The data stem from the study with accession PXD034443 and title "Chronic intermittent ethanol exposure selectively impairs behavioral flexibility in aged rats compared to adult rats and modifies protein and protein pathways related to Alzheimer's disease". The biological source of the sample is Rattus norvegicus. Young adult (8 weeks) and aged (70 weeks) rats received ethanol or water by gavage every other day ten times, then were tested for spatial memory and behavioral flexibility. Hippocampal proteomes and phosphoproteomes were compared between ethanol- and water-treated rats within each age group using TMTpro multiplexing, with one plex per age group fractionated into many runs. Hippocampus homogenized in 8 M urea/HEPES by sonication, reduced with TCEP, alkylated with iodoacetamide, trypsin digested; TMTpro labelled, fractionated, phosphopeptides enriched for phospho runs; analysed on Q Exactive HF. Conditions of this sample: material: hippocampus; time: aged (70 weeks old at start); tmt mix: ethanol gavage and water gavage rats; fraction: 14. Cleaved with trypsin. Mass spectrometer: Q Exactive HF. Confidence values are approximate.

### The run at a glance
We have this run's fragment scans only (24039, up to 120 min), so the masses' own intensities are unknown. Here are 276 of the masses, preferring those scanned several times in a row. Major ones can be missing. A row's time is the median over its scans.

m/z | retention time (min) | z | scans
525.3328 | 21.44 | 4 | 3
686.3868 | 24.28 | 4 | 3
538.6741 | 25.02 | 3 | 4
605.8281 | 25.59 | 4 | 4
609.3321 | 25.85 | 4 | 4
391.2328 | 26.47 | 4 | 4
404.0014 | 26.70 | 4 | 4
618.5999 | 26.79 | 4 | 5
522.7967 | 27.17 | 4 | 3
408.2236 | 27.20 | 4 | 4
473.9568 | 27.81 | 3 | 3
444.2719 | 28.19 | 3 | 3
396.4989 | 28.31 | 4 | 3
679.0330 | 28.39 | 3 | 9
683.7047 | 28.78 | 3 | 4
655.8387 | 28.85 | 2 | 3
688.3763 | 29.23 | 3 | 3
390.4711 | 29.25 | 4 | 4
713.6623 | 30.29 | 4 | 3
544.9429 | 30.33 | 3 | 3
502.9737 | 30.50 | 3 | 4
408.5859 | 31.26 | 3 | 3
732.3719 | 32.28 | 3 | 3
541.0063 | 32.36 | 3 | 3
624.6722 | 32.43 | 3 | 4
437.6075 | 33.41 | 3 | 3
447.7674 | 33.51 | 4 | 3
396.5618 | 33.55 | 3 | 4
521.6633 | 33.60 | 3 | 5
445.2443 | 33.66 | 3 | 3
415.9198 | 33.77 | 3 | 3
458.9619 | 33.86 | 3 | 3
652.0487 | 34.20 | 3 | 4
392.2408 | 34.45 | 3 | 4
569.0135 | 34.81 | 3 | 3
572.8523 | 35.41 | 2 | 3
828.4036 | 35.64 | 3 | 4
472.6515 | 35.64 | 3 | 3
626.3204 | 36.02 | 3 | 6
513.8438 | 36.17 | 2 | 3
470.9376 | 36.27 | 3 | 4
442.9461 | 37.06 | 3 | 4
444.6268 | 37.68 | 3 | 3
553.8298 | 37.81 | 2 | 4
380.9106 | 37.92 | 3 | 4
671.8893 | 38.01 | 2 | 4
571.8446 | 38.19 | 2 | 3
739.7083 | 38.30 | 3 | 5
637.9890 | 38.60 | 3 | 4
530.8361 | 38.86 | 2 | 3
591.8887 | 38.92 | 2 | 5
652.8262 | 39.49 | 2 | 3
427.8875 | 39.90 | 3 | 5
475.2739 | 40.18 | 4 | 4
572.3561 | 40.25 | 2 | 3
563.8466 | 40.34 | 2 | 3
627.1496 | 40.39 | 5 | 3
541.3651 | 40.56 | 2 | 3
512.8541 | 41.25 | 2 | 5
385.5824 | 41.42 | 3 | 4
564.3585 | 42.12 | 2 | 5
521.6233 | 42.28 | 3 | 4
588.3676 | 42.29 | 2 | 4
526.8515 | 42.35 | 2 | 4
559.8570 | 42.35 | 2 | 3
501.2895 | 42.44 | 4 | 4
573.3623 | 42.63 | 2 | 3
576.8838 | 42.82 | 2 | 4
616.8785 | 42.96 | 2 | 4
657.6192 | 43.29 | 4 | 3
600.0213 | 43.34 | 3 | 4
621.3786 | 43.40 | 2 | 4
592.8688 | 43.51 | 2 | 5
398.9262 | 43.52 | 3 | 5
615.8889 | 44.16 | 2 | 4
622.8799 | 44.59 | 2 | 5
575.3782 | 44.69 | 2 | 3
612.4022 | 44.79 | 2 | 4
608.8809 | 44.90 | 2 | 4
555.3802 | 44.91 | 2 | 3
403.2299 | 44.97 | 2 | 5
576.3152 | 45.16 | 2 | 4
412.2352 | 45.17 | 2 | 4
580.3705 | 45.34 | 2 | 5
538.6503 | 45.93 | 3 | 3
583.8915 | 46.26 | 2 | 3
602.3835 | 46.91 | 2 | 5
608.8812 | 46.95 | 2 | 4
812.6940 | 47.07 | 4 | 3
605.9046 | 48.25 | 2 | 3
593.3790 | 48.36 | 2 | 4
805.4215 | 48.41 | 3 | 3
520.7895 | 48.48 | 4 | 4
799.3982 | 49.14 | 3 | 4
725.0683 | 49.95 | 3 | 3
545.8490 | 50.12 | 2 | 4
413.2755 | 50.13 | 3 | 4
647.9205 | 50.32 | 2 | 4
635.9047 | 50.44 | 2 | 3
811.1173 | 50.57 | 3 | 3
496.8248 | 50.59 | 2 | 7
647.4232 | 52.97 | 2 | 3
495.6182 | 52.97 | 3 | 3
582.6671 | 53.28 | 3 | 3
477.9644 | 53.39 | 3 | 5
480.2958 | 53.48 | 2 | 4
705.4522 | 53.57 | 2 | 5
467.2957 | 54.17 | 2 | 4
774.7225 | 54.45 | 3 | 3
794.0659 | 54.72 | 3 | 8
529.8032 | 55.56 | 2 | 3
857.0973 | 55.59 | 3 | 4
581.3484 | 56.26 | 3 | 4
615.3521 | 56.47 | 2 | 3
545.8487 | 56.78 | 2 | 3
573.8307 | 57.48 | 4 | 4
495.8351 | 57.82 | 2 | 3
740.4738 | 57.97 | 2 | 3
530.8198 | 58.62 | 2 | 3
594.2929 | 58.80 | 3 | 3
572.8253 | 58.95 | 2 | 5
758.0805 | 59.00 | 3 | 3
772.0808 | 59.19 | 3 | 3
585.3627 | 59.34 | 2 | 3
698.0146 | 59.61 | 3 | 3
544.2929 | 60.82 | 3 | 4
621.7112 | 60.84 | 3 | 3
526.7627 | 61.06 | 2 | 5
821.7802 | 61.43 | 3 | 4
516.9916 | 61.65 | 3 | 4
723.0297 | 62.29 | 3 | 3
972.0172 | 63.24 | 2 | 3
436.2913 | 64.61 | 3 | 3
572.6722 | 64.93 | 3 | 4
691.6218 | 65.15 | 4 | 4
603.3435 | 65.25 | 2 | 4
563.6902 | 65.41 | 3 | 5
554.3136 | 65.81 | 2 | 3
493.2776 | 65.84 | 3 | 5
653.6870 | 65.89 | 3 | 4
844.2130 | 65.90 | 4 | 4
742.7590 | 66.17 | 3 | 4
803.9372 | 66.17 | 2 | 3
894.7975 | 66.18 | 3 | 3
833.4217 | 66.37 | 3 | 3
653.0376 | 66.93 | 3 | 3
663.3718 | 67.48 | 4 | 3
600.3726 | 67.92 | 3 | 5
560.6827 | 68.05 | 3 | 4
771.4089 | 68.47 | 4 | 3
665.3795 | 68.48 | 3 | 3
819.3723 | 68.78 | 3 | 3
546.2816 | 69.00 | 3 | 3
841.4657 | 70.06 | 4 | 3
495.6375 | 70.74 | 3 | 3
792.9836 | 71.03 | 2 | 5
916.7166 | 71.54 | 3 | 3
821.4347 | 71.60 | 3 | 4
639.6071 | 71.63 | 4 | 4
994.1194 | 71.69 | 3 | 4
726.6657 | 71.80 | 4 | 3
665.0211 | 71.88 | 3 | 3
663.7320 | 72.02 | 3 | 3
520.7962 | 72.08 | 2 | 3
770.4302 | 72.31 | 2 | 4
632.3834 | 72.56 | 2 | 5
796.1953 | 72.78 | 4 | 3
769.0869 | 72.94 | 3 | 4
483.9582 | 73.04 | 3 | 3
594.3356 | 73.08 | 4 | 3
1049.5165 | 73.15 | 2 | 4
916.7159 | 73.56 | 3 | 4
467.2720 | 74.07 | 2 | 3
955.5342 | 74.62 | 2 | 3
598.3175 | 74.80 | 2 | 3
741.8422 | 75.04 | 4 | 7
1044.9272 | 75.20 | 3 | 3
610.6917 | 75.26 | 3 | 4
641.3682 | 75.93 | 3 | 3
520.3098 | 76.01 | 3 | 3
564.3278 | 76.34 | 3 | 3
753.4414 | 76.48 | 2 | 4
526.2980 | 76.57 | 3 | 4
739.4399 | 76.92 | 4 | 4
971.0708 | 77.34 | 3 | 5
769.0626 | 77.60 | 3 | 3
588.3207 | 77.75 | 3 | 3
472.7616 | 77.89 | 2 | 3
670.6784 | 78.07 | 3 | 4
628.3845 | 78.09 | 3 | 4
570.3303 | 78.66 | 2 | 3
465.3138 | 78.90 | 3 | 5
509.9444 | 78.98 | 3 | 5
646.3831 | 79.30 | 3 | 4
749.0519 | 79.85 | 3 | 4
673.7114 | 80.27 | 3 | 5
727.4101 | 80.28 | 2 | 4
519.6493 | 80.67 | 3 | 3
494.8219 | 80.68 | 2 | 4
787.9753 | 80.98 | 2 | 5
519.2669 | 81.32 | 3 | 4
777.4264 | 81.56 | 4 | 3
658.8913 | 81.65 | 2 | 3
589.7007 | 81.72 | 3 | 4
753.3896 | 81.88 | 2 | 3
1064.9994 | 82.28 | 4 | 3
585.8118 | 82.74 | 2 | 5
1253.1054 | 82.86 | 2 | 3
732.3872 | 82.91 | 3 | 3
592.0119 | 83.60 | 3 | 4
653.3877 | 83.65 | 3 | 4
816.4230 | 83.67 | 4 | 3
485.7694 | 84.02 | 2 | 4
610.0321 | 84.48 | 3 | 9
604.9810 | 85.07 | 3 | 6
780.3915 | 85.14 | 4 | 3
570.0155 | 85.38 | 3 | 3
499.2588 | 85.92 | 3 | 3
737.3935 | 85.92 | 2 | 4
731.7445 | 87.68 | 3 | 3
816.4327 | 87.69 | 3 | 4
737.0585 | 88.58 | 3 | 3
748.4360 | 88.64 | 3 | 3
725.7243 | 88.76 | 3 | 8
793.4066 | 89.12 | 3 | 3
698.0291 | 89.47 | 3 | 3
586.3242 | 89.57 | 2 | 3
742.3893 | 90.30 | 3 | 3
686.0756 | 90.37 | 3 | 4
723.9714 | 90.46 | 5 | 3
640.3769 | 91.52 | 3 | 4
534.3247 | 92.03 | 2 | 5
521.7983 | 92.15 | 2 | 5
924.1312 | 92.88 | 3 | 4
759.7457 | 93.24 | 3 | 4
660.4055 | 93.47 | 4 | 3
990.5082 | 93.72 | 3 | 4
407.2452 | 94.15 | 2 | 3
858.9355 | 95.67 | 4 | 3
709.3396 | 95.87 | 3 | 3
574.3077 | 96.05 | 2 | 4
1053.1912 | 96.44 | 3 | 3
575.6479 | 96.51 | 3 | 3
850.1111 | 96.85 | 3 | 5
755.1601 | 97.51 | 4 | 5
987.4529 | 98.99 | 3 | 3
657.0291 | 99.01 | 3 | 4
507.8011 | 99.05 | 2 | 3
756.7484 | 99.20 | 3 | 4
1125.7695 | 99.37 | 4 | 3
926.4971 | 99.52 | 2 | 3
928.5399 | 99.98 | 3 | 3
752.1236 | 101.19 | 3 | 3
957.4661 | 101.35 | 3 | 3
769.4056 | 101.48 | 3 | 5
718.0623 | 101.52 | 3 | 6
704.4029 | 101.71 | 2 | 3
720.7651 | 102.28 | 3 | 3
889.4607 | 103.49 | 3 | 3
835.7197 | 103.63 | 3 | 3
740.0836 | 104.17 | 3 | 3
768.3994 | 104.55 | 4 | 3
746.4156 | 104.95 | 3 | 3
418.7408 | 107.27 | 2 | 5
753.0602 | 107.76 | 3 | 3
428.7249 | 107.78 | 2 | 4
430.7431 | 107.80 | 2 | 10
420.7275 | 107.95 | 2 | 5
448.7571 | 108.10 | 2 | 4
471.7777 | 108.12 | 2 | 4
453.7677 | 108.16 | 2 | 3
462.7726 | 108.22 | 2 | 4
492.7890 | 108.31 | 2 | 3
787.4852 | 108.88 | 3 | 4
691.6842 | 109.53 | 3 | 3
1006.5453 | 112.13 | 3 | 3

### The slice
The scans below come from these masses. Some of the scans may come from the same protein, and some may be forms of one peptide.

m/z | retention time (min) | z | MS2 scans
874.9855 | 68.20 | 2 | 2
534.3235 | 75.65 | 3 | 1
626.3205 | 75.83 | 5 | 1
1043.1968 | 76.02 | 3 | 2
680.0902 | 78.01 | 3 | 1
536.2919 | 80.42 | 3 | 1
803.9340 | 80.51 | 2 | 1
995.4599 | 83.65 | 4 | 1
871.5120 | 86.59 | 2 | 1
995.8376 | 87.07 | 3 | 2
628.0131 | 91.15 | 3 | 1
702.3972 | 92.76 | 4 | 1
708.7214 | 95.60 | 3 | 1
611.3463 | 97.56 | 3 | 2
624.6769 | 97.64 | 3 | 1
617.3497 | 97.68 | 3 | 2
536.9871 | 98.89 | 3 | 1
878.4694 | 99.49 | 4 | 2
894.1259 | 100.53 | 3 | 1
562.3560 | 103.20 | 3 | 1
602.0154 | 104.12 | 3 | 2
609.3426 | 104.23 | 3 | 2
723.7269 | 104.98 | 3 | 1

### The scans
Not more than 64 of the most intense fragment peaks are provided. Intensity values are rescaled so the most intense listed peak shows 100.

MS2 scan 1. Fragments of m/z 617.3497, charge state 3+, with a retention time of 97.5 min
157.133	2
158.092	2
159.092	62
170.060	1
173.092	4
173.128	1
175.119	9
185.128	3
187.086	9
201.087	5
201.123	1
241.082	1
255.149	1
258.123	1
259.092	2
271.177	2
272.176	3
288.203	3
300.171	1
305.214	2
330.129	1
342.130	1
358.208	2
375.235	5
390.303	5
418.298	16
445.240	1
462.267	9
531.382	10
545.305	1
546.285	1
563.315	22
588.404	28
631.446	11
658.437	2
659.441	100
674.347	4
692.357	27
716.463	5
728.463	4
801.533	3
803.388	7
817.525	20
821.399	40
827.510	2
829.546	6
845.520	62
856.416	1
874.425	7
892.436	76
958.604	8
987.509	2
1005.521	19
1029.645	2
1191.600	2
Peptide: (tmtpro)-ILGAWLAEETSSLR
Estimated confidence: very high
Could also be: none close
From: Neurochondrin (Ncdn, O35095)
Peaks accounted for: 175.119 [y1 +R]; 288.203 [y2 +L]; 375.235 [y3 +S]; 462.267 [y4 +S]; 563.315 [y5 +T]; 692.357 [y6 +E]; 821.399 [y7 +E]; 892.436 [y8 +A]; 1005.521 [y9 +L]; 1191.600 [y10 +W]; 418.298 [b1 +(tmtpro)-I]; 531.382 [b2 +L]; 588.404 [b3 +G]; 659.441 [b4 +A]; 845.520 [b5 +W]; 958.604 [b6 +L]; 1029.645 [b7 +A]; 158.092 [y1-NH3]; 271.177 [y2-NH3]; 358.208 [y3-NH3]; 445.240 [y4-NH3]; 545.305 [y5-H2O]; 546.285 [y5-NH3]; 674.347 [y6-H2O]; 803.388 [y7-H2O]; 874.425 [y8-H2O]; 987.509 [y9-H2O]; 827.510 [b5-H2O]; 390.303 [a1]; 631.446 [a4]; 817.525 [a5]; 157.133 [LA-CO internal]; 173.092 [AE-CO internal]; 173.128 [SL-CO internal]; 185.128 [LA internal]; 201.087 [AE internal]; 201.123 [SL internal]; 241.082 [EE-H2O internal]; 258.123 [AW internal]; 259.092 [EE internal]; 272.176 [WL-CO internal]; 300.171 [WL internal]; 330.129 [AEE internal]; 159.092 [W immonium]; 305.214 [whole tag]

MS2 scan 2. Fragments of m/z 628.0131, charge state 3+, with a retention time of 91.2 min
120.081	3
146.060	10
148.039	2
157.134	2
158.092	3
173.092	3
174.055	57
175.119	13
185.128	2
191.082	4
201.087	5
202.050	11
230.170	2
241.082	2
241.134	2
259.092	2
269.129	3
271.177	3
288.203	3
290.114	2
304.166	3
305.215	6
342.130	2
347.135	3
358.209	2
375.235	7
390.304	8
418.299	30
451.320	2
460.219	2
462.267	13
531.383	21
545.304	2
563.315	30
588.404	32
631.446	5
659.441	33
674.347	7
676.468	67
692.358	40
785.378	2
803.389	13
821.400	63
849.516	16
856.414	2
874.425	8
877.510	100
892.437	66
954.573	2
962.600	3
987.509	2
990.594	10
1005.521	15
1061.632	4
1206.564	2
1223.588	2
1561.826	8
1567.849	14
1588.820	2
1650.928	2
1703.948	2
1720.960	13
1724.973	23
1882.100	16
Against scan 1, this peptide measures about 31.99 Da heavier. The peaks in common include scan 1's y2, y3, y4, y5, y6, y7, y8 and y9. Shifted by that mass: scan 1's b5 to 877.510, b6 to 990.594, b7 to 1061.632, y10 to 1223.588.
Peptide: (tmtpro)-ILGAW(diox)LAEETSSLR
Estimated confidence: high
Could also be: none close
From: Neurochondrin (Ncdn, O35095)
Peaks accounted for: 175.119 [y1 +R]; 288.203 [y2 +L]; 375.235 [y3 +S]; 462.267 [y4 +S]; 563.315 [y5 +T]; 692.358 [y6 +E]; 821.400 [y7 +E]; 892.437 [y8 +A]; 1005.521 [y9 +L]; 1223.588 [y10 +W(diox)]; 418.299 [b1 +(tmtpro)-I]; 531.383 [b2 +L]; 588.404 [b3 +G]; 659.441 [b4 +A]; 877.510 [b5 +W(diox)]; 990.594 [b6 +L]; 1061.632 [b7 +A]; 158.092 [y1-NH3]; 271.177 [y2-NH3]; 358.209 [y3-NH3]; 545.304 [y5-H2O]; 674.347 [y6-H2O]; 803.389 [y7-H2O]; 874.425 [y8-H2O]; 987.509 [y9-H2O]; 1206.564 [y10-NH3]; 390.304 [a1]; 631.446 [a4]; 849.516 [a5]; 962.600 [a6]; 157.134 [LA-CO internal]; 173.092 [AE-CO internal]; 185.128 [LA internal]; 201.087 [AE internal]; 241.082 [EE-H2O internal]; 259.092 [EE internal]; 290.114 [AW(diox) internal]; 347.135 [GAW(diox) internal]; 460.219 [LGAW(diox) internal]; 305.215 [whole tag]

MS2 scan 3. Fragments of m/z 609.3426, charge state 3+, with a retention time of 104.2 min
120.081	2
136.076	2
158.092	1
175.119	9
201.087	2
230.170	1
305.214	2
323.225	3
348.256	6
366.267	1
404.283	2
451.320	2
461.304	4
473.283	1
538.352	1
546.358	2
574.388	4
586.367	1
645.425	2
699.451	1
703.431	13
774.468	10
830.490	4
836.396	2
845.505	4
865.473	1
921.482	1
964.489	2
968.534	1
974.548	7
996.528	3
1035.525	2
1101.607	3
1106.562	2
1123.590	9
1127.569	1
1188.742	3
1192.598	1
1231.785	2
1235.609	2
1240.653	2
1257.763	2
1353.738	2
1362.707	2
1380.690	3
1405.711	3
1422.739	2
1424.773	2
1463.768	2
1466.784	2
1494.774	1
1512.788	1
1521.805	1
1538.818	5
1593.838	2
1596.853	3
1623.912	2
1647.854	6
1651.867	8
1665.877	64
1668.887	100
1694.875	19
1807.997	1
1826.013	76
Peptide: (tmtpro)-VGIEAAEMLLANLR with a sodium ion in place of a proton (+21.982 Da); the site is not settled
Estimated confidence: high
Could also be: none close
From: RNA 3'-terminal phosphate cyclase (Rtca, A0A8I6AF49)
Peaks accounted for: 175.119 [y1 +R]; 473.283 [y4 +ANL]; 586.367 [y5 +L]; 699.451 [y6 +L]; 830.490 [y7 +M]; 1123.590 [y10 +AAE(na)]; 1422.739 [y13 +GIE]; 404.283 [b1 +(tmtpro)-V]; 461.304 [b2 +G]; 574.388 [b3 +I]; 703.431 [b4 +E]; 774.468 [b5 +A]; 845.505 [b6 +A]; 996.528 [b7 +E(na)]; 1127.569 [b8 +M]; 1240.653 [b9 +L]; 1353.738 [b10 +L]; 1424.773 [b11 +A]; 1538.818 [b12 +N]; 158.092 [y1-NH3]; 964.489 [y8-NH3]; 1035.525 [y9-NH3]; 1106.562 [y10-NH3]; 1235.609 [y11-NH3]; 1405.711 [y13-NH3]; 968.534 [a7]; 1826.013 [p]; 305.214 [whole tag]

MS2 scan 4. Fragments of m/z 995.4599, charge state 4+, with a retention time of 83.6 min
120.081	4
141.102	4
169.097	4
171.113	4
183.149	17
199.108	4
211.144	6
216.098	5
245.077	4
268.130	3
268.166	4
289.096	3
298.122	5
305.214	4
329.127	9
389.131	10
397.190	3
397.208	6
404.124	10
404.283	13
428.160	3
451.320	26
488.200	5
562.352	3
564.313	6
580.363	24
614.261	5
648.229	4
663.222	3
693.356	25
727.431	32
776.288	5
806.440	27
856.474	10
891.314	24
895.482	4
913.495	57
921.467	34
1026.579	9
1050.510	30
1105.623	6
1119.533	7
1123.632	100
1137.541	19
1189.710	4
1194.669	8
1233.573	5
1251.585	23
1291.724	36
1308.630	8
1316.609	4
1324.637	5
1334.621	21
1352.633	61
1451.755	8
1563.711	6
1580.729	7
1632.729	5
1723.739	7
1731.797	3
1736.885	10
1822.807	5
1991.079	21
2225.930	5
Peptide: (tmtpro)-VC(cam)ELDESNTPMC(cam)VC(cam)QDPTSC(cam)PAPIGEFEK(tmtpro)
Estimated confidence: very high
Could also be: none close
From: SPARC (Sparc, P16975)
Peaks accounted for: 451.320 [y1 +K(tmtpro)]; 580.363 [y2 +E]; 727.431 [y3 +F]; 856.474 [y4 +E]; 913.495 [y5 +G]; 1026.579 [y6 +I]; 1123.632 [y7 +P]; 1194.669 [y8 +A]; 1291.724 [y9 +P]; 1451.755 [y10 +C(cam)]; 1736.885 [y13 +PTS]; 404.283 [b1 +(tmtpro)-V]; 564.313 [b2 +C(cam)]; 693.356 [b3 +E]; 806.440 [b4 +L]; 921.467 [b5 +D]; 1050.510 [b6 +E]; 1137.541 [b7 +S]; 1251.585 [b8 +N]; 1352.633 [b9 +T]; 1580.729 [b11 +PM]; 562.352 [y2-H2O]; 895.482 [y5-H2O]; 1105.623 [y7-H2O]; 1119.533 [b7-H2O]; 1233.573 [b8-H2O]; 1334.621 [b9-H2O]; 1563.711 [b11-NH3]; 1723.739 [b12-NH3]; 1822.807 [b13-NH3]; 2225.930 [b16-NH3]; 1324.637 [a9]; 141.102 [PA-CO internal]; 169.097 [PA internal]; 171.113 [IG internal]; 183.149 [PI-CO internal]; 199.108 [TP internal]; 211.144 [PI internal]; 216.098 [NT internal]; 245.077 [DE internal]; 268.166 [PIG internal]; 289.096 [C(cam)Q internal]; 329.127 [C(cam)PA internal]; 389.131 [PMC(cam) internal]; 397.208 [PIGE internal]; 404.124 [C(cam)QD internal]; 488.200 [PMC(cam)V internal]; 614.261 [PTSC(cam)PA internal]; 648.229 [PMC(cam)VC(cam) internal]; 776.288 [PMC(cam)VC(cam)Q internal]; 120.081 [F immonium]; 305.214 [whole tag]

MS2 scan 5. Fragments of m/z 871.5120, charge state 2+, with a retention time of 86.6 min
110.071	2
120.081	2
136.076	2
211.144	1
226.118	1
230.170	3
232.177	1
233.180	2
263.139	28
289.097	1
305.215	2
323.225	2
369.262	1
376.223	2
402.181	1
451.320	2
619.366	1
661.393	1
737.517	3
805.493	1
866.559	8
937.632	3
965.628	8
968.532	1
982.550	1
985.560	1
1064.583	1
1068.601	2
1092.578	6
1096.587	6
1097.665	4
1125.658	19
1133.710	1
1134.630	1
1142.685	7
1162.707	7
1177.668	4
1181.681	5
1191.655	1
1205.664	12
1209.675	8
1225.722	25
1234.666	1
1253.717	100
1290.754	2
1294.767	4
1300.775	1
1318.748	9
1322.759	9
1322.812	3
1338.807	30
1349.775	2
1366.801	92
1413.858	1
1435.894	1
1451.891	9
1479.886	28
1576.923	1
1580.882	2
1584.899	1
Peptide: (tmtpro)-K(tmtpro)EVC(cam)QLLPF
Estimated confidence: very high
Could also be: none close
From: Neurochondrin (Ncdn, O35095)
Peaks accounted for: 263.139 [y2 +PF]; 376.223 [y3 +L]; 737.517 [b1 +(tmtpro)-K(tmtpro)]; 866.559 [b2 +E]; 965.628 [b3 +V]; 1125.658 [b4 +C(cam)]; 1253.717 [b5 +Q]; 1366.801 [b6 +L]; 1479.886 [b7 +L]; 1349.775 [b6-NH3]; 937.632 [a3]; 1097.665 [a4]; 1225.722 [a5]; 1338.807 [a6]; 1451.891 [a7]; 211.144 [LP internal]; 289.097 [C(cam)Q internal]; 402.181 [C(cam)QL internal]; 120.081 [F immonium]; 305.215 [whole tag]

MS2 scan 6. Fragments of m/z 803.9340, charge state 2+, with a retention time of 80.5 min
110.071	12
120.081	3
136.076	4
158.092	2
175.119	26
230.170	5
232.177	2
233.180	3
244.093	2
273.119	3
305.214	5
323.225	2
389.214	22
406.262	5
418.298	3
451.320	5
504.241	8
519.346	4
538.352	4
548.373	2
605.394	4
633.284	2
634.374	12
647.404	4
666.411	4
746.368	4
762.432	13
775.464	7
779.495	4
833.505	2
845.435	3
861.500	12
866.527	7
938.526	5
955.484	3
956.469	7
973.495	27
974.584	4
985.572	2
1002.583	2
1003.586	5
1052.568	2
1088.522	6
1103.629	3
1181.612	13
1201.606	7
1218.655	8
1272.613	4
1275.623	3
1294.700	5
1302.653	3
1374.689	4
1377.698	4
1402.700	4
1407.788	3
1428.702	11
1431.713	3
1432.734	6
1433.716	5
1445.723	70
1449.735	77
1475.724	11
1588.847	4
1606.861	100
Peptide: (tmtpro)-TLDQVLEDVDR
Estimated confidence: very high
Could also be: none close
From: Metaxin-2 (Mtx2, F7FAZ7)
Peaks accounted for: 175.119 [y1 +R]; 389.214 [y3 +VD]; 504.241 [y4 +D]; 633.284 [y5 +E]; 746.368 [y6 +L]; 845.435 [y7 +V]; 973.495 [y8 +Q]; 1088.522 [y9 +D]; 1201.606 [y10 +L]; 406.262 [b1 +(tmtpro)-T]; 519.346 [b2 +L]; 634.374 [b3 +D]; 762.432 [b4 +Q]; 861.500 [b5 +V]; 974.584 [b6 +L]; 1103.629 [b7 +E]; 1218.655 [b8 +D]; 158.092 [y1-NH3]; 273.119 [y2-NH3]; 955.484 [y8-H2O]; 956.469 [y8-NH3]; 833.505 [a5]; 1606.861 [p]; 305.214 [whole tag]

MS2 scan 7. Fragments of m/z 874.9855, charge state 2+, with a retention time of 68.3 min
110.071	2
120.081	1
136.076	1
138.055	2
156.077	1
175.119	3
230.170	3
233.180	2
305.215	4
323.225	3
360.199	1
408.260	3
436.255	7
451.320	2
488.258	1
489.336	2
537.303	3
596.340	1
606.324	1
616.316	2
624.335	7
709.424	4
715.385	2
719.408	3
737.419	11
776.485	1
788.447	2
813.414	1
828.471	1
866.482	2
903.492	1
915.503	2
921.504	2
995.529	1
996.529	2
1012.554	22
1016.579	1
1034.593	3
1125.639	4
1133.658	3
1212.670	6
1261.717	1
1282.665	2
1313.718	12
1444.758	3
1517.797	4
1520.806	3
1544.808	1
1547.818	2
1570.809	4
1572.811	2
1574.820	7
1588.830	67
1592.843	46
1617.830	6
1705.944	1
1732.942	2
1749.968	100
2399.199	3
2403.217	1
Peptide: (tmtpro)-MTSLPSLVQQQGR
Estimated confidence: very high
Could also be: none close
From: Neurochondrin (Ncdn, O35095)
Peaks accounted for: 175.119 [y1 +R]; 360.199 [y3 +QG]; 488.258 [y4 +Q]; 616.316 [y5 +Q]; 715.385 [y6 +V]; 828.471 [y7 +L]; 915.503 [y8 +S]; 1012.554 [y9 +P]; 1125.639 [y10 +L]; 1212.670 [y11 +S]; 1313.718 [y12 +T]; 436.255 [b1 +(tmtpro)-M]; 537.303 [b2 +T]; 624.335 [b3 +S]; 737.419 [b4 +L]; 921.504 [b6 +PS]; 1034.593 [b7 +L]; 1133.658 [b8 +V]; 1261.717 [b9 +Q]; 995.529 [y9-NH3]; 606.324 [b3-H2O]; 719.408 [b4-H2O]; 903.492 [b6-H2O]; 1016.579 [b7-H2O]; 408.260 [a1]; 596.340 [a3]; 709.424 [a4]; 866.482 [p-NH3^2]; 305.215 [whole tag]

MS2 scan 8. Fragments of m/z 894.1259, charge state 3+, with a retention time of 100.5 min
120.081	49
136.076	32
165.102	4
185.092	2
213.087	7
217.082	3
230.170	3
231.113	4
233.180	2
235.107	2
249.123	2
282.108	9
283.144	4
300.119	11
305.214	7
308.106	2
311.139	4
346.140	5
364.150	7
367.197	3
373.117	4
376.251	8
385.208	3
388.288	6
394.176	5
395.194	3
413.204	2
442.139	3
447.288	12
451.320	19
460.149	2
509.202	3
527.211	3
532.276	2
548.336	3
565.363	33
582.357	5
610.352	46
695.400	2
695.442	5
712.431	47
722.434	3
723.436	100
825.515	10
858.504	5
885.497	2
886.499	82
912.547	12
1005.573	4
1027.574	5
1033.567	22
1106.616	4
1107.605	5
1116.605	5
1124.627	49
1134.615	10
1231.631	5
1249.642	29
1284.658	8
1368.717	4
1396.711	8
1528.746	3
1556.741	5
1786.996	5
Peptide: (tmtpro)-AAYIYFTDFC(cam)PDSLFNK(tmtpro)
Estimated confidence: very high
Could also be: none close
From: Syntaxin binding protein 3 (Stxbp3, Q99PV2)
Peaks accounted for: 451.320 [y1 +K(tmtpro)]; 565.363 [y2 +N]; 712.431 [y3 +F]; 825.515 [y4 +L]; 912.547 [y5 +S]; 1027.574 [y6 +D]; 1124.627 [y7 +P]; 1284.658 [y8 +C(cam)]; 376.251 [b1 +(tmtpro)-A]; 447.288 [b2 +A]; 610.352 [b3 +Y]; 723.436 [b4 +I]; 886.499 [b5 +Y]; 1033.567 [b6 +F]; 1134.615 [b7 +T]; 1249.642 [b8 +D]; 1396.711 [b9 +F]; 1556.741 [b10 +C(cam)]; 548.336 [y2-NH3]; 695.400 [y3-NH3]; 1106.616 [y7-H2O]; 1107.605 [y7-NH3]; 1528.746 [y10-H2O]; 1116.605 [b7-H2O]; 1231.631 [b8-H2O]; 582.357 [a3]; 695.442 [a4]; 858.504 [a5]; 1005.573 [a6]; 1368.717 [a9]; 185.092 [PD-CO internal]; 213.087 [PD internal]; 217.082 [TD internal]; 231.113 [FT-H2O internal]; 235.107 [AY internal]; 249.123 [FT internal]; 282.108 [PDS-H2O internal]; 283.144 [YF-CO internal]; 300.119 [PDS internal]; 308.106 [FC(cam) internal]; 311.139 [YF internal]; 346.140 [FTD-H2O internal]; 364.150 [FTD internal]; 373.117 [C(cam)PD internal]; 413.204 [PDSL internal]; 460.149 [C(cam)PDS internal]; 527.211 [YFTD internal]; 120.081 [F immonium]; 136.076 [Y immonium]; 305.214 [whole tag]

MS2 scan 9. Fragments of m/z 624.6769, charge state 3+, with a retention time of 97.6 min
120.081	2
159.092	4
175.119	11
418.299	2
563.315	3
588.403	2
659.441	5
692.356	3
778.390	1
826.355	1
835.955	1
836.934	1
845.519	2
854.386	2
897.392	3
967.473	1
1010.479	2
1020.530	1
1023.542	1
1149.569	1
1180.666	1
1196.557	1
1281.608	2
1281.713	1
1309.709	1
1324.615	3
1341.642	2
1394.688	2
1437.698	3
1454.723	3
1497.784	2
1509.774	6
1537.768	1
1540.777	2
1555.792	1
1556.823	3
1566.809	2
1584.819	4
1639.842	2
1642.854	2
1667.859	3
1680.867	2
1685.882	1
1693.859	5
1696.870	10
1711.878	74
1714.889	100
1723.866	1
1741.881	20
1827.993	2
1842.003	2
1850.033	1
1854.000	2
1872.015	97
Peptide: (tmtpro)-ILGAWLAEETSSLR and a sodium ion in place of a proton (+21.982 Da), position not fixed by the fragments
Estimated confidence: low
Could also be: none close
From: Neurochondrin (Ncdn, O35095), if the peptide is right
Peaks accounted for: 175.119 [y1 +R]; 563.315 [y5]; 692.356 [y6 +E]; 1341.642 [y12]; 1454.723 [y13 +L]; 418.299 [b1 +(tmtpro)-I]; 588.403 [b3 +LG]; 659.441 [b4 +A]; 845.519 [b5 +W]; 1180.666 [b8 +LAE(na)]; 1309.709 [b9 +E]; 1497.784 [b11 +TS]; 1584.819 [b12 +S]; 826.355 [y7-NH3]; 897.392 [y8-NH3]; 1010.479 [y9-NH3]; 1196.557 [y10-NH3]; 1324.615 [y12-NH3]; 1437.698 [y13-NH3]; 1566.809 [b12-H2O]; 1281.713 [a9]; 1556.823 [a12]; 1872.015 [p]; 159.092 [W immonium]

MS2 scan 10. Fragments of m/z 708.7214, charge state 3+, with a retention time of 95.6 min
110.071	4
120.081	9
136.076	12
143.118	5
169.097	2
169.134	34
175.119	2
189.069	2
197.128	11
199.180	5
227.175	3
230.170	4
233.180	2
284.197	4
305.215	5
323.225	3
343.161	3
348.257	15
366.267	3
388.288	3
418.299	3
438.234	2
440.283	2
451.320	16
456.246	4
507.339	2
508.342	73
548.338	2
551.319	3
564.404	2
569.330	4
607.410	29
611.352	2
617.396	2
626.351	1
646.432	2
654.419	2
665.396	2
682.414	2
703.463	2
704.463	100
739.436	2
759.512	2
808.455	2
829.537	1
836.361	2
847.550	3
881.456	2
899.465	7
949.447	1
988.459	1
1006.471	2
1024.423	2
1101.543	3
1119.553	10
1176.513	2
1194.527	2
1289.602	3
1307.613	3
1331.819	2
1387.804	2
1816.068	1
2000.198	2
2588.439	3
Peptide: ILGLGDLGC(cam)YGMGIPVGK(tmtpro)
Estimated confidence: very high
Could also be: none close
From: Malic enzyme (Me3, A0A0G2K4C6)
Peaks accounted for: 451.320 [y1 +K(tmtpro)]; 508.342 [y2 +G]; 607.410 [y3 +V]; 704.463 [y4 +P]; 227.175 [b2 +IL]; 284.197 [b3 +G]; 569.330 [b6 +LGD]; 682.414 [b7 +L]; 739.436 [b8 +G]; 899.465 [b9 +C(cam)]; 1119.553 [b11 +YG]; 1307.613 [b13 +MG]; 551.319 [b6-H2O]; 881.456 [b9-H2O]; 1101.543 [b11-H2O]; 1289.602 [b13-H2O]; 199.180 [a2]; 654.419 [a7]; 169.134 [PV-CO internal]; 189.069 [GM internal]; 197.128 [PV internal]; 343.161 [GLGD internal]; 136.076 [Y immonium]; 305.215 [whole tag]

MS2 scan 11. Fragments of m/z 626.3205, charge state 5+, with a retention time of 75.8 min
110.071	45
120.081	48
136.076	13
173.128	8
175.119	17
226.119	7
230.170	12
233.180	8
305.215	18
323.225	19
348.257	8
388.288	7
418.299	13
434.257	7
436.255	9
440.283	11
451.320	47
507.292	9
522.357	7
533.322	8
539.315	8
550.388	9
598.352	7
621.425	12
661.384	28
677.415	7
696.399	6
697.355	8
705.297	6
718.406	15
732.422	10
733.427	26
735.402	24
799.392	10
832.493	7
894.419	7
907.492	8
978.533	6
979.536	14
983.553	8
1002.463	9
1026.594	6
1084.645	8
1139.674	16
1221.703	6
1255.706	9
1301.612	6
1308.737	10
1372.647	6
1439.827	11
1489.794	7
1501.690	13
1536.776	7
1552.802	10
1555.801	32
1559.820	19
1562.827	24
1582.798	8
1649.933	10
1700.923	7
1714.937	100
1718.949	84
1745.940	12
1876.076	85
Peptide: (tmtpro)-DLC(cam)DGHLEGAEIGSTEITFTPEK(tmtpro)
Estimated confidence: high
Could also be: none close
From: RNA 3'-terminal phosphate cyclase (Rtca, A0A8I6AF49)
Peaks accounted for: 451.320 [y1 +K(tmtpro)]; 677.415 [y3 +PE]; 533.322 [b2 +(tmtpro)-DL]; 1002.463 [b6]; 1301.612 [b9 +LEG]; 1372.647 [b10 +A]; 1501.690 [b11 +E]; 110.071 [H immonium]; 120.081 [F immonium]; 305.215 [whole tag]

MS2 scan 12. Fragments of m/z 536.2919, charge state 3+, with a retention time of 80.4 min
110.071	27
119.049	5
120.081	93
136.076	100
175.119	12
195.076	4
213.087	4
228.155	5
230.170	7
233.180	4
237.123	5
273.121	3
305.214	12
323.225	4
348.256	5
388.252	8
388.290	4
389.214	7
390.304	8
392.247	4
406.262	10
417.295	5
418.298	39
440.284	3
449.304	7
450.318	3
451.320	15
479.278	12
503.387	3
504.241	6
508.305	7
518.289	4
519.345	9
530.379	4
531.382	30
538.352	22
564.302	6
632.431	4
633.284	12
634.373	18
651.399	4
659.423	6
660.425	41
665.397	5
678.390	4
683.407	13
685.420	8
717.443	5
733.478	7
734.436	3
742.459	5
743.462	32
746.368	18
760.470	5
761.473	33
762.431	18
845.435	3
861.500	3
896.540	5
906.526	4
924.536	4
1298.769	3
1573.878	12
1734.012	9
Same neutral mass as scan 6, at another charge and at about the same time. Recurring here: that scan's b4, b5, y1, y3, y4, y5, y6 and y7.
Peptide: (tmtpro)-TLDQVLEDVDR
Estimated confidence: very high
Could also be: none close
From: Metaxin-2 (Mtx2, F7FAZ7)
Peaks accounted for: 175.119 [y1 +R]; 389.214 [y3 +VD]; 504.241 [y4 +D]; 633.284 [y5 +E]; 746.368 [y6 +L]; 845.435 [y7 +V]; 406.262 [b1 +(tmtpro)-T]; 519.345 [b2 +L]; 634.373 [b3 +D]; 762.431 [b4 +Q]; 861.500 [b5 +V]; 273.121 [y2-NH3]; 734.436 [a4]; 305.214 [whole tag]

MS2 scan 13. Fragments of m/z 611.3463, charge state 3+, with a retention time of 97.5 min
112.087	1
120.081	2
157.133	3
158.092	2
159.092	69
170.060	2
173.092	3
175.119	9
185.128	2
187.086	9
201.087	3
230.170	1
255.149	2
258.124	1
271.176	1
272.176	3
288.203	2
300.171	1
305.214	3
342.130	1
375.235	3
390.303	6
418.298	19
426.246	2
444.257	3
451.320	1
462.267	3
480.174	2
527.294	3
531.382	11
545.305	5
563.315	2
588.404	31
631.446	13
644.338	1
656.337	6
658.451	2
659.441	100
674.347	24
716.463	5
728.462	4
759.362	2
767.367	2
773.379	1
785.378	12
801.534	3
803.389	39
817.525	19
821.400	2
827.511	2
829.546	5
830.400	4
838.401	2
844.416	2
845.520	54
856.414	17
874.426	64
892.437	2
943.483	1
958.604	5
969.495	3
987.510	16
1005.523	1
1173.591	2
Peptide: none found

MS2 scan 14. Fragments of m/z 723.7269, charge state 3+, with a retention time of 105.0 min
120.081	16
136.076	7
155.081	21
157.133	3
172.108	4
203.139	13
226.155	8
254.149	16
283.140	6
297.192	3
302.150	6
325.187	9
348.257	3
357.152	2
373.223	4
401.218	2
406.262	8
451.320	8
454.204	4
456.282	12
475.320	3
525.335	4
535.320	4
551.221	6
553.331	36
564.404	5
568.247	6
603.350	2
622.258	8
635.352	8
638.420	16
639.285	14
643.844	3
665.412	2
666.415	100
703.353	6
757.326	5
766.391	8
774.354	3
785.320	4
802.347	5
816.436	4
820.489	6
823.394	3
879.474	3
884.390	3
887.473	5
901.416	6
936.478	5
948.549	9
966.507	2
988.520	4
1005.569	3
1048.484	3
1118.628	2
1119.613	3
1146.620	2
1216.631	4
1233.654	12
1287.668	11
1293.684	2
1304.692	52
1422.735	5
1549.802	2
Peptide: (tmtpro)-TFIPGQGNNAYVFPGVAL
Estimated confidence: very high
Could also be: none close
From: Malic enzyme (Me3, A0A0G2K4C6)
Peaks accounted for: 203.139 [y2 +AL]; 456.282 [y5 +PGV]; 603.350 [y6 +F]; 406.262 [b1 +(tmtpro)-T]; 553.331 [b2 +F]; 666.415 [b3 +I]; 820.489 [b5 +PG]; 948.549 [b6 +Q]; 1005.569 [b7 +G]; 1119.613 [b8 +N]; 1233.654 [b9 +N]; 1304.692 [b10 +A]; 535.320 [b2-H2O]; 1216.631 [b9-NH3]; 1287.668 [b10-NH3]; 1549.802 [b12-NH3]; 525.335 [a2]; 638.420 [a3]; 155.081 [PG internal]; 254.149 [PGV internal]; 283.140 [PGQ internal]; 302.150 [FPG internal]; 325.187 [PGVA internal]; 357.152 [GQGN internal]; 401.218 [VFPG internal]; 454.204 [PGQGN internal]; 568.247 [PGQGNN internal]; 120.081 [F immonium]; 136.076 [Y immonium]

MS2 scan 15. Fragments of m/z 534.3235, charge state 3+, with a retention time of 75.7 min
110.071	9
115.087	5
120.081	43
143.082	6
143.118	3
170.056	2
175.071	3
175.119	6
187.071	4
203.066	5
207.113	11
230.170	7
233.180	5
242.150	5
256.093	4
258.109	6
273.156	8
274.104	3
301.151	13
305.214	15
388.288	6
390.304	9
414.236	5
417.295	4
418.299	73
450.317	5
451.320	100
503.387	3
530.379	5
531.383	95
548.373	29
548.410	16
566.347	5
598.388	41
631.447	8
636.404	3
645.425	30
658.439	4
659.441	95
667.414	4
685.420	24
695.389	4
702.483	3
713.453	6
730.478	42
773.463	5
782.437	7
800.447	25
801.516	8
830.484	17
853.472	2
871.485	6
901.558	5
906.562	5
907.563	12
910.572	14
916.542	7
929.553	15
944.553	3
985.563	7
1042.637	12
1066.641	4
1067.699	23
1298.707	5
Peptide: (tmtpro)-LLQAADSFK(tmtpro)
Estimated confidence: very high
Could also be: none close
From: Mitochondrial tRNA-specific 2-thiouridylase 1 (Trmu, B1WC37)
Peaks accounted for: 451.320 [y1 +K(tmtpro)]; 598.388 [y2 +F]; 685.420 [y3 +S]; 800.447 [y4 +D]; 871.485 [y5 +A]; 418.299 [b1 +(tmtpro)-L]; 531.383 [b2 +L]; 659.441 [b3 +Q]; 730.478 [b4 +A]; 801.516 [b5 +A]; 916.542 [b6 +D]; 667.414 [y3-H2O]; 782.437 [y4-H2O]; 853.472 [y5-H2O]; 713.453 [b4-NH3]; 985.563 [b7-H2O]; 390.304 [a1]; 503.387 [a2]; 631.447 [a3]; 702.483 [a4]; 115.087 [AA-CO internal]; 143.082 [AA internal]; 175.071 [DS-CO internal]; 187.071 [AD internal]; 203.066 [DS internal]; 242.150 [LQ internal]; 256.093 [ADS-H2O internal]; 258.109 [AAD internal]; 274.104 [ADS internal]; 120.081 [F immonium]; 305.214 [whole tag]

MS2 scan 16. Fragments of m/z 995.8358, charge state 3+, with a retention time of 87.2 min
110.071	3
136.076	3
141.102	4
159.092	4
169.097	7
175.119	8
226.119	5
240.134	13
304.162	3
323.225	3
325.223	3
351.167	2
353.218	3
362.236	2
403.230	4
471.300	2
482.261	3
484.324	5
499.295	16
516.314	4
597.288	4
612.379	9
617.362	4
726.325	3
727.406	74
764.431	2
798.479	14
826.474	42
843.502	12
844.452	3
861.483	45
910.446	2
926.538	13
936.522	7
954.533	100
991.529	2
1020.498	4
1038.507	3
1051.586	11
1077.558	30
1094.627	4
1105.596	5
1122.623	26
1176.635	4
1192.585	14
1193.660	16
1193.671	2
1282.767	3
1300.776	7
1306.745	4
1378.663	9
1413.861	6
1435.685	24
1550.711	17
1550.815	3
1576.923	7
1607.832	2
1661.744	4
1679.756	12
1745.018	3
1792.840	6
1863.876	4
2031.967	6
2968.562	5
Peptide: (tmtpro)-GHLDVQPAALEDGWDSEPFTLVER
Estimated confidence: very high
Could also be: none close
From: Cytosolic non-specific dipeptidase (Cndp2, Q6Q0N1)
Peaks accounted for: 175.119 [y1 +R]; 304.162 [y2 +E]; 403.230 [y3 +V]; 516.314 [y4 +L]; 617.362 [y5 +T]; 764.431 [y6 +F]; 861.483 [y7 +P]; 1077.558 [y9 +SE]; 1192.585 [y10 +D]; 1378.663 [y11 +W]; 1435.685 [y12 +G]; 1550.711 [y13 +D]; 1679.756 [y14 +E]; 1792.840 [y15 +L]; 1863.876 [y16 +A]; 2031.967 [y18 +PA]; 362.236 [b1 +(tmtpro)-G]; 499.295 [b2 +H]; 612.379 [b3 +L]; 727.406 [b4 +D]; 826.474 [b5 +V]; 954.533 [b6 +Q]; 1051.586 [b7 +P]; 1122.623 [b8 +A]; 1193.660 [b9 +A]; 1306.745 [b10 +L]; 1550.815 [b12 +ED]; 1607.832 [b13 +G]; 844.452 [y7-NH3]; 1661.744 [y14-H2O]; 936.522 [b6-H2O]; 1105.596 [b8-NH3]; 1176.635 [b9-NH3]; 471.300 [a2]; 798.479 [a5]; 926.538 [a6]; 1094.627 [a8]; 141.102 [PA-CO internal]; 169.097 [PA internal]; 226.119 [QP internal]; 240.134 [PAA internal]; 353.218 [PAAL internal]; 482.261 [PAALE internal]; 597.288 [PAALED internal]; 110.071 [H immonium]; 159.092 [W immonium]

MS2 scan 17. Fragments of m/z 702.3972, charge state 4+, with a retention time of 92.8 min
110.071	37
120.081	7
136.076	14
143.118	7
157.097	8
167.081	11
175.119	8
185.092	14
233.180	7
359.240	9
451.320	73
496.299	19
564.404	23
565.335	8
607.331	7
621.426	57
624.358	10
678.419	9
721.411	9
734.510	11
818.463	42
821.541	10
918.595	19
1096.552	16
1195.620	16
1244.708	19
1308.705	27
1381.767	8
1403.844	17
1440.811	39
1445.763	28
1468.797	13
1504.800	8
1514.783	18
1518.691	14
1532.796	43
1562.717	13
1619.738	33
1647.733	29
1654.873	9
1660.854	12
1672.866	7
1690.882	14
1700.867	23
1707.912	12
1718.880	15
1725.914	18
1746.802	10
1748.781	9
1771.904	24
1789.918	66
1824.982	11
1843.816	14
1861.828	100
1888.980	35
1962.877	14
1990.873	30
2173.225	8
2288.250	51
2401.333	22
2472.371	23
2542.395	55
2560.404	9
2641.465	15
Peptide: (tmtpro)-M(ox)LISSEDVLHSWAVPSLGLK(tmtpro)
Estimated confidence: very high
Could also be: none close
From: Cytochrome c oxidase subunit 2 (Mt-co2, P00406)
Peaks accounted for: 451.320 [y1 +K(tmtpro)]; 564.404 [y2 +L]; 621.426 [y3 +G]; 734.510 [y4 +L]; 821.541 [y5 +S]; 918.595 [y6 +P]; 565.335 [b2 +(tmtpro)-M(ox)L]; 678.419 [b3 +I]; 1096.552 [b7]; 1195.620 [b8 +V]; 1308.705 [b9 +L]; 1445.763 [b10 +H]; 1532.796 [b11 +S]; 1718.880 [b12 +W]; 1789.918 [b13 +A]; 1888.980 [b14 +V]; 1244.708 [b9-CH4SO]; 1381.767 [b10-CH4SO]; 1468.797 [b11-CH4SO]; 1514.783 [b11-H2O]; 1654.873 [b12-CH4SO]; 1700.867 [b12-H2O]; 1725.914 [b13-CH4SO]; 1771.904 [b13-H2O]; 1824.982 [b14-CH4SO]; 1504.800 [a11]; 1690.882 [a12]; 157.097 [PS-CO internal]; 167.081 [PS-H2O internal]; 185.092 [PS internal]; 110.071 [H immonium]

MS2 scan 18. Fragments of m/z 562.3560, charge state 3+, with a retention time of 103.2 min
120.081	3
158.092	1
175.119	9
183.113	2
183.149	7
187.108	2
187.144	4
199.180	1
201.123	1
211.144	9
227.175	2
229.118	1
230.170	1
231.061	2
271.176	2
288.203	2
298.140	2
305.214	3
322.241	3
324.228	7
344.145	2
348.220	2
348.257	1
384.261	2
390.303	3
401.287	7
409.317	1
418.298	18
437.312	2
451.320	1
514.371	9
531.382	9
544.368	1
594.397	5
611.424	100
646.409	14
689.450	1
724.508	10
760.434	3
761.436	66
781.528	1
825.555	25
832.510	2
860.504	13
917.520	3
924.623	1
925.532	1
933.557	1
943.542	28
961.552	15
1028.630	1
Peptide: (tmtpro)-ILDDVTIPLLLR
Estimated confidence: very high
Could also be: none close
From: ubiquitinyl hydrolase 1 (Usp35, F1M8S4)
Peaks accounted for: 175.119 [y1 +R]; 288.203 [y2 +L]; 401.287 [y3 +L]; 514.371 [y4 +L]; 611.424 [y5 +P]; 724.508 [y6 +I]; 825.555 [y7 +T]; 924.623 [y8 +V]; 418.298 [b1 +(tmtpro)-I]; 531.382 [b2 +L]; 646.409 [b3 +D]; 761.436 [b4 +D]; 860.504 [b5 +V]; 961.552 [b6 +T]; 158.092 [y1-NH3]; 271.176 [y2-NH3]; 384.261 [y3-NH3]; 594.397 [y5-NH3]; 943.542 [b6-H2O]; 390.303 [a1]; 832.510 [a5]; 933.557 [a6]; 183.113 [VT-H2O internal]; 183.149 [IP-CO internal]; 199.180 [LL-CO internal]; 201.123 [VT internal]; 211.144 [IP internal]; 227.175 [LL internal]; 229.118 [LD internal]; 231.061 [DD internal]; 324.228 [IPL internal]; 344.145 [LDD internal]; 437.312 [IPLL internal]; 305.214 [whole tag]

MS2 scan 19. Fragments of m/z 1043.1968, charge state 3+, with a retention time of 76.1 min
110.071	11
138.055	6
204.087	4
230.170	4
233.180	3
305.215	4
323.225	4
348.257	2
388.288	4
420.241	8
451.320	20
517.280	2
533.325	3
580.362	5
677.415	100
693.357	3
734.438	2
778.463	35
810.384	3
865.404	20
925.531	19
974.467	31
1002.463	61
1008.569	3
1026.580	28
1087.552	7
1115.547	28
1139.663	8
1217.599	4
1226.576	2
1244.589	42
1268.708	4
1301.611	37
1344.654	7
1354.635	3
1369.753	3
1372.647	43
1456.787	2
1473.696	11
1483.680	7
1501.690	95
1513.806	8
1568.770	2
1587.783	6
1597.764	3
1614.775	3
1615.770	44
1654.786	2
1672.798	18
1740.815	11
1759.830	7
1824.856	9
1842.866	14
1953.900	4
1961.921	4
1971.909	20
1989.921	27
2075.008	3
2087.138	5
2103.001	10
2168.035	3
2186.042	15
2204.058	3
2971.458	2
Same neutral mass as scan 11, at another charge and at about the same time. Recurring here: that scan's b2, b6, b9, b10, b11, y1 and y3.
Peptide: (tmtpro)-DLC(cam)DGHLEGAEIGSTEITFTPEK(tmtpro)
Estimated confidence: very high
Could also be: none close
From: RNA 3'-terminal phosphate cyclase (Rtca, A0A8I6AF49)
Peaks accounted for: 451.320 [y1 +K(tmtpro)]; 580.362 [y2 +E]; 677.415 [y3 +P]; 778.463 [y4 +T]; 925.531 [y5 +F]; 1026.580 [y6 +T]; 1139.663 [y7 +I]; 1268.708 [y8 +E]; 1369.753 [y9 +T]; 1456.787 [y10 +S]; 1513.806 [y11 +G]; 420.241 [b1 +(tmtpro)-D]; 533.325 [b2 +L]; 693.357 [b3 +C(cam)]; 865.404 [b5 +DG]; 1002.463 [b6 +H]; 1115.547 [b7 +L]; 1244.589 [b8 +E]; 1301.611 [b9 +G]; 1372.647 [b10 +A]; 1501.690 [b11 +E]; 1614.775 [b12 +I]; 1008.569 [y6-H2O]; 1226.576 [b8-H2O]; 1354.635 [b10-H2O]; 1483.680 [b11-H2O]; 1740.815 [b14-H2O]; 974.467 [a6]; 1087.552 [a7]; 1344.654 [a10]; 1473.696 [a11]; 110.071 [H immonium]; 305.215 [whole tag]

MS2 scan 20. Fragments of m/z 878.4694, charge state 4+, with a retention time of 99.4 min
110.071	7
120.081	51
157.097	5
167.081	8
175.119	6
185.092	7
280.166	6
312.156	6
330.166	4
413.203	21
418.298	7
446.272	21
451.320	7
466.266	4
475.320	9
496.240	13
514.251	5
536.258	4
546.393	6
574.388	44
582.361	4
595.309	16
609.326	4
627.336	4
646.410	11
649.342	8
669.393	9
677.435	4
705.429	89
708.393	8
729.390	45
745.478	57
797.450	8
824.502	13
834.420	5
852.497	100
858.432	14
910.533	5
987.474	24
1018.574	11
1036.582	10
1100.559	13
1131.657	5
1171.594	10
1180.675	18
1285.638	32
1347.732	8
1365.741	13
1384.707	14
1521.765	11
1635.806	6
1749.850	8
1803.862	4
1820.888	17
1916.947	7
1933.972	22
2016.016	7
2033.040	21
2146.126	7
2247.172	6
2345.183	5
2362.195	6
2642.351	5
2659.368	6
Peptide: (tmtpro)-LGVMFPSLDTLVLANNHVNAIEEPADSLAR
Estimated confidence: very high
Could also be: none close
From: Tubulin-specific chaperone cofactor E-like protein (Tbcel, Q5PQJ7)
Peaks accounted for: 175.119 [y1 +R]; 446.272 [y4 +SLA]; 729.390 [y7 +PAD]; 858.432 [y8 +E]; 987.474 [y9 +E]; 1100.559 [y10 +I]; 1171.594 [y11 +A]; 1285.638 [y12 +N]; 1384.707 [y13 +V]; 1521.765 [y14 +H]; 1635.806 [y15 +N]; 1749.850 [y16 +N]; 1820.888 [y17 +A]; 1933.972 [y18 +L]; 2033.040 [y19 +V]; 2146.126 [y20 +L]; 2247.172 [y21 +T]; 2362.195 [y22 +D]; 2659.368 [y25 +PSL]; 418.298 [b1 +(tmtpro)-L]; 475.320 [b2 +G]; 574.388 [b3 +V]; 705.429 [b4 +M]; 852.497 [b5 +F]; 1036.582 [b7 +PS]; 1365.741 [b10 +LDT]; 1803.862 [y17-NH3]; 1916.947 [y18-NH3]; 2016.016 [y19-NH3]; 2345.183 [y22-NH3]; 2642.351 [y25-NH3]; 1018.574 [b7-H2O]; 1131.657 [b8-H2O]; 1347.732 [b10-H2O]; 546.393 [a3]; 677.435 [a4]; 824.502 [a5]; 157.097 [GV internal]; 167.081 [PS-H2O internal]; 185.092 [PS internal]; 312.156 [LDT-H2O internal]; 330.166 [LDT internal]; 413.203 [PSLD internal]; 514.251 [PSLDT internal]; 627.336 [PSLDTL internal]; 110.071 [H immonium]; 120.081 [F immonium]

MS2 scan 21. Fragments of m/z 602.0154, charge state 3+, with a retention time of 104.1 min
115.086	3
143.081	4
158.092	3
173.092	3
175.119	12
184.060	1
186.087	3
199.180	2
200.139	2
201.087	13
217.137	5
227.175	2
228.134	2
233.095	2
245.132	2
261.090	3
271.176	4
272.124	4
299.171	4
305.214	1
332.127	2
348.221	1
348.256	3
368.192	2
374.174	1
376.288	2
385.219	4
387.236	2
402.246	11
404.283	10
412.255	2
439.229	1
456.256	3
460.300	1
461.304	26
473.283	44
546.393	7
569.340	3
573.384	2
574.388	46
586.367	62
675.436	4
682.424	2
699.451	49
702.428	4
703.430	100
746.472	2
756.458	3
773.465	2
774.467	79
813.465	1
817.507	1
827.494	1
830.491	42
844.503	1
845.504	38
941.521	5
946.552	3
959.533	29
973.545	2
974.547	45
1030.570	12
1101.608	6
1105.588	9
Against scan 3, the neutral mass is about 21.98 Da lighter. Recurring here: scan 3's b4, b5, b6, y1, y4, y5, y6 and y7. Shifted by that mass: that scan's b7 to 974.547, b8 to 1105.588, y10 to 1101.608.
Peptide: (tmtpro)-VGIEAAEMLLANLR
Estimated confidence: very high
Could also be: none close
From: RNA 3'-terminal phosphate cyclase (Rtca, A0A8I6AF49)
Peaks accounted for: 175.119 [y1 +R]; 402.246 [y3 +NL]; 473.283 [y4 +A]; 586.367 [y5 +L]; 699.451 [y6 +L]; 830.491 [y7 +M]; 959.533 [y8 +E]; 1030.570 [y9 +A]; 1101.608 [y10 +A]; 404.283 [b1 +(tmtpro)-V]; 461.304 [b2 +G]; 574.388 [b3 +I]; 703.430 [b4 +E]; 774.467 [b5 +A]; 845.504 [b6 +A]; 974.547 [b7 +E]; 1105.588 [b8 +M]; 158.092 [y1-NH3]; 271.176 [y2-NH3]; 385.219 [y3-NH3]; 456.256 [y4-NH3]; 569.340 [y5-NH3]; 682.424 [y6-NH3]; 813.465 [y7-NH3]; 941.521 [y8-H2O]; 756.458 [b5-H2O]; 827.494 [b6-H2O]; 376.288 [a1]; 546.393 [a3]; 675.436 [a4]; 746.472 [a5]; 817.507 [a6]; 946.552 [a7]; 115.086 [AA-CO internal]; 143.081 [AA internal]; 173.092 [EA-CO internal]; 186.087 [AN internal]; 199.180 [LL-CO internal]; 200.139 [NL-CO internal]; 201.087 [EA internal]; 217.137 [ML-CO internal]; 227.175 [LL internal]; 228.134 [NL internal]; 233.095 [EM-CO internal]; 245.132 [ML internal]; 261.090 [EM internal]; 272.124 [EAA internal]; 299.171 [LAN internal]; 332.127 [AEM internal]; 374.174 [EML internal]; 412.255 [LLAN internal]; 305.214 [whole tag]

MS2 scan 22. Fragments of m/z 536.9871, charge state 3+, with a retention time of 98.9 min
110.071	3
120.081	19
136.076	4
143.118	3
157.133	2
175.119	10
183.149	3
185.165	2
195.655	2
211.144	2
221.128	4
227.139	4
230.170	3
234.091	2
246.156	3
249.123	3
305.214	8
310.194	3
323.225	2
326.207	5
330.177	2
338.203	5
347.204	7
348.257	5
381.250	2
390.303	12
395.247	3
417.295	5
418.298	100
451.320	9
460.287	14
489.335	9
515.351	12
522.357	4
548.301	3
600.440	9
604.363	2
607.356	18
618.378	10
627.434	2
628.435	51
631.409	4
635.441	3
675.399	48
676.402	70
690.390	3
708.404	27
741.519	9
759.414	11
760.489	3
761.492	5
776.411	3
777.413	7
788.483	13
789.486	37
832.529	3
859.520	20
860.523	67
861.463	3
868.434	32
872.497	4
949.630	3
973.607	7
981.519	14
Peptide: (tmtpro)-IPILC(cam)TFLTAR
Estimated confidence: very high
Could also be: none close
From: Neurochondrin (Ncdn, O35095)
Peaks accounted for: 175.119 [y1 +R]; 246.156 [y2 +A]; 347.204 [y3 +T]; 460.287 [y4 +L]; 607.356 [y5 +F]; 708.404 [y6 +T]; 868.434 [y7 +C(cam)]; 981.519 [y8 +L]; 418.298 [b1 +(tmtpro)-I]; 515.351 [b2 +P]; 628.435 [b3 +I]; 741.519 [b4 +L]; 330.177 [y3-NH3]; 690.390 [y6-H2O]; 390.303 [a1]; 600.440 [a3]; 183.149 [PI-CO internal]; 211.144 [PI internal]; 221.128 [TF-CO internal]; 249.123 [TF internal]; 120.081 [F immonium]; 305.214 [whole tag]

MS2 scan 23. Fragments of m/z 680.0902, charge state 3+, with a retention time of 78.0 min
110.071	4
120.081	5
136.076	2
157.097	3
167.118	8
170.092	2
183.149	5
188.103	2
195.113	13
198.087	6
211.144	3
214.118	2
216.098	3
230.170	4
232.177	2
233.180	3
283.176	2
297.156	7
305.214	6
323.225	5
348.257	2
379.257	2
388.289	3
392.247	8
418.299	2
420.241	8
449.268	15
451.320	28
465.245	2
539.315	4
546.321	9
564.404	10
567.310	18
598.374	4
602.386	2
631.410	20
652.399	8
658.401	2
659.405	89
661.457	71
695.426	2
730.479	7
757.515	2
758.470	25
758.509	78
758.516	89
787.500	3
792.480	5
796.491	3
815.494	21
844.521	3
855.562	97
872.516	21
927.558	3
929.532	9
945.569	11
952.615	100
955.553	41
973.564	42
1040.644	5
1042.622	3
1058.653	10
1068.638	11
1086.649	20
Peptide: (tmtpro)-SGPIVGGTLPPPPIK(tmtpro)
Estimated confidence: very high
Could also be: none close
From: YTH domain-containing family protein (Ythdf1, F7F2Q6)
Peaks accounted for: 451.320 [y1 +K(tmtpro)]; 564.404 [y2 +I]; 661.457 [y3 +P]; 758.509 [y4 +P]; 855.562 [y5 +P]; 952.615 [y6 +P]; 392.247 [b1 +(tmtpro)-S]; 449.268 [b2 +G]; 546.321 [b3 +P]; 659.405 [b4 +I]; 758.470 [b5 +V]; 815.494 [b6 +G]; 872.516 [b7 +G]; 973.564 [b8 +T]; 1086.649 [b9 +L]; 955.553 [b8-H2O]; 1068.638 [b9-H2O]; 631.410 [a4]; 730.479 [a5]; 787.500 [a6]; 844.521 [a7]; 945.569 [a8]; 1058.653 [a9]; 157.097 [VG internal]; 167.118 [PP-CO internal]; 183.149 [PI-CO internal]; 195.113 [PP internal]; 198.087 [GGT-H2O internal]; 211.144 [PI internal]; 214.118 [VGG internal]; 216.098 [GGT internal]; 305.214 [whole tag]

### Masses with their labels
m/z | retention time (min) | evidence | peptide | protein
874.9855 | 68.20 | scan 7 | (tmtpro)-MTSLPSLVQQQGR | Ncdn
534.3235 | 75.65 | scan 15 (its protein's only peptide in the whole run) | (tmtpro)-LLQAADSFK(tmtpro) | Trmu (rests on one peptide)
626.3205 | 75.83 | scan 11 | (tmtpro)-DLC(cam)DGHLEGAEIGSTEITFTPEK(tmtpro) | Rtca
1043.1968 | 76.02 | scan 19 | (tmtpro)-DLC(cam)DGHLEGAEIGSTEITFTPEK(tmtpro) | Rtca
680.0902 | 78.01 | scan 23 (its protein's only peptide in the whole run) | (tmtpro)-SGPIVGGTLPPPPIK(tmtpro) | Ythdf1 (rests on one peptide)
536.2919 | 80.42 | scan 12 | (tmtpro)-TLDQVLEDVDR | Mtx2
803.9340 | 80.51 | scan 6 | (tmtpro)-TLDQVLEDVDR | Mtx2
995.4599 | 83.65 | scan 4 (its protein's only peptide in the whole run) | (tmtpro)-VC(cam)ELDESNTPMC(cam)VC(cam)QDPTSC(cam)PAPIGEFEK(tmtpro) | Sparc (rests on one peptide)
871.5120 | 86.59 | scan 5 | (tmtpro)-K(tmtpro)EVC(cam)QLLPF | Ncdn
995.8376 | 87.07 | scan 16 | (tmtpro)-GHLDVQPAALEDGWDSEPFTLVER | Cndp2
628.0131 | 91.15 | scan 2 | (tmtpro)-ILGAW(diox)LAEETSSLR | Ncdn
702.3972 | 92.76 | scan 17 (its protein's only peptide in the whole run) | (tmtpro)-M(ox)LISSEDVLHSWAVPSLGLK(tmtpro) | Mt-co2 (rests on one peptide)
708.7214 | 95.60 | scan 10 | ILGLGDLGC(cam)YGMGIPVGK(tmtpro) | Me3
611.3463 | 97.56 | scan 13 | unknown | -
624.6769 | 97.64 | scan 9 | (tmtpro)-ILGAWLAEETSSLR plus a sodium ion in place of a proton (+21.982 Da), site not determined (only a guess) | Ncdn, if the peptide is right
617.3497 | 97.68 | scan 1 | (tmtpro)-ILGAWLAEETSSLR | Ncdn
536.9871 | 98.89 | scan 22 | (tmtpro)-IPILC(cam)TFLTAR | Ncdn
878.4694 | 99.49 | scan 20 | (tmtpro)-LGVMFPSLDTLVLANNHVNAIEEPADSLAR | Tbcel
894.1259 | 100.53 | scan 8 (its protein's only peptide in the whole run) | (tmtpro)-AAYIYFTDFC(cam)PDSLFNK(tmtpro) | Stxbp3 (rests on one peptide)
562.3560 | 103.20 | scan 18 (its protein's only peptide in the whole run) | (tmtpro)-ILDDVTIPLLLR | Usp35 (rests on one peptide)
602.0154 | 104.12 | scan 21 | (tmtpro)-VGIEAAEMLLANLR | Rtca
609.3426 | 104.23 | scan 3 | (tmtpro)-VGIEAAEMLLANLR plus a sodium ion in place of a proton (+21.982 Da), site not determined | Rtca
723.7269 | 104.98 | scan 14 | (tmtpro)-TFIPGQGNNAYVFPGVAL | Me3

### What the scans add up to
- Scans 1, 2, 5, 7 and 22: 4 peptides of Neurochondrin (Ncdn, O35095). These scans cover residues 130-140, 398-420 and 550-562 of its 729 residues. Scan 9 may belong here too.
- Scans 3, 11, 19 and 21: 2 peptides of RNA 3'-terminal phosphate cyclase (Rtca, A0A8I6AF49). These scans cover residues 61-83 and 273-286 of its 366 residues.
- Scans 10 and 14: 2 peptides of Malic enzyme (Me3, A0A0G2K4C6). These scans cover residues 245-262 and 535-552 of its 658 residues.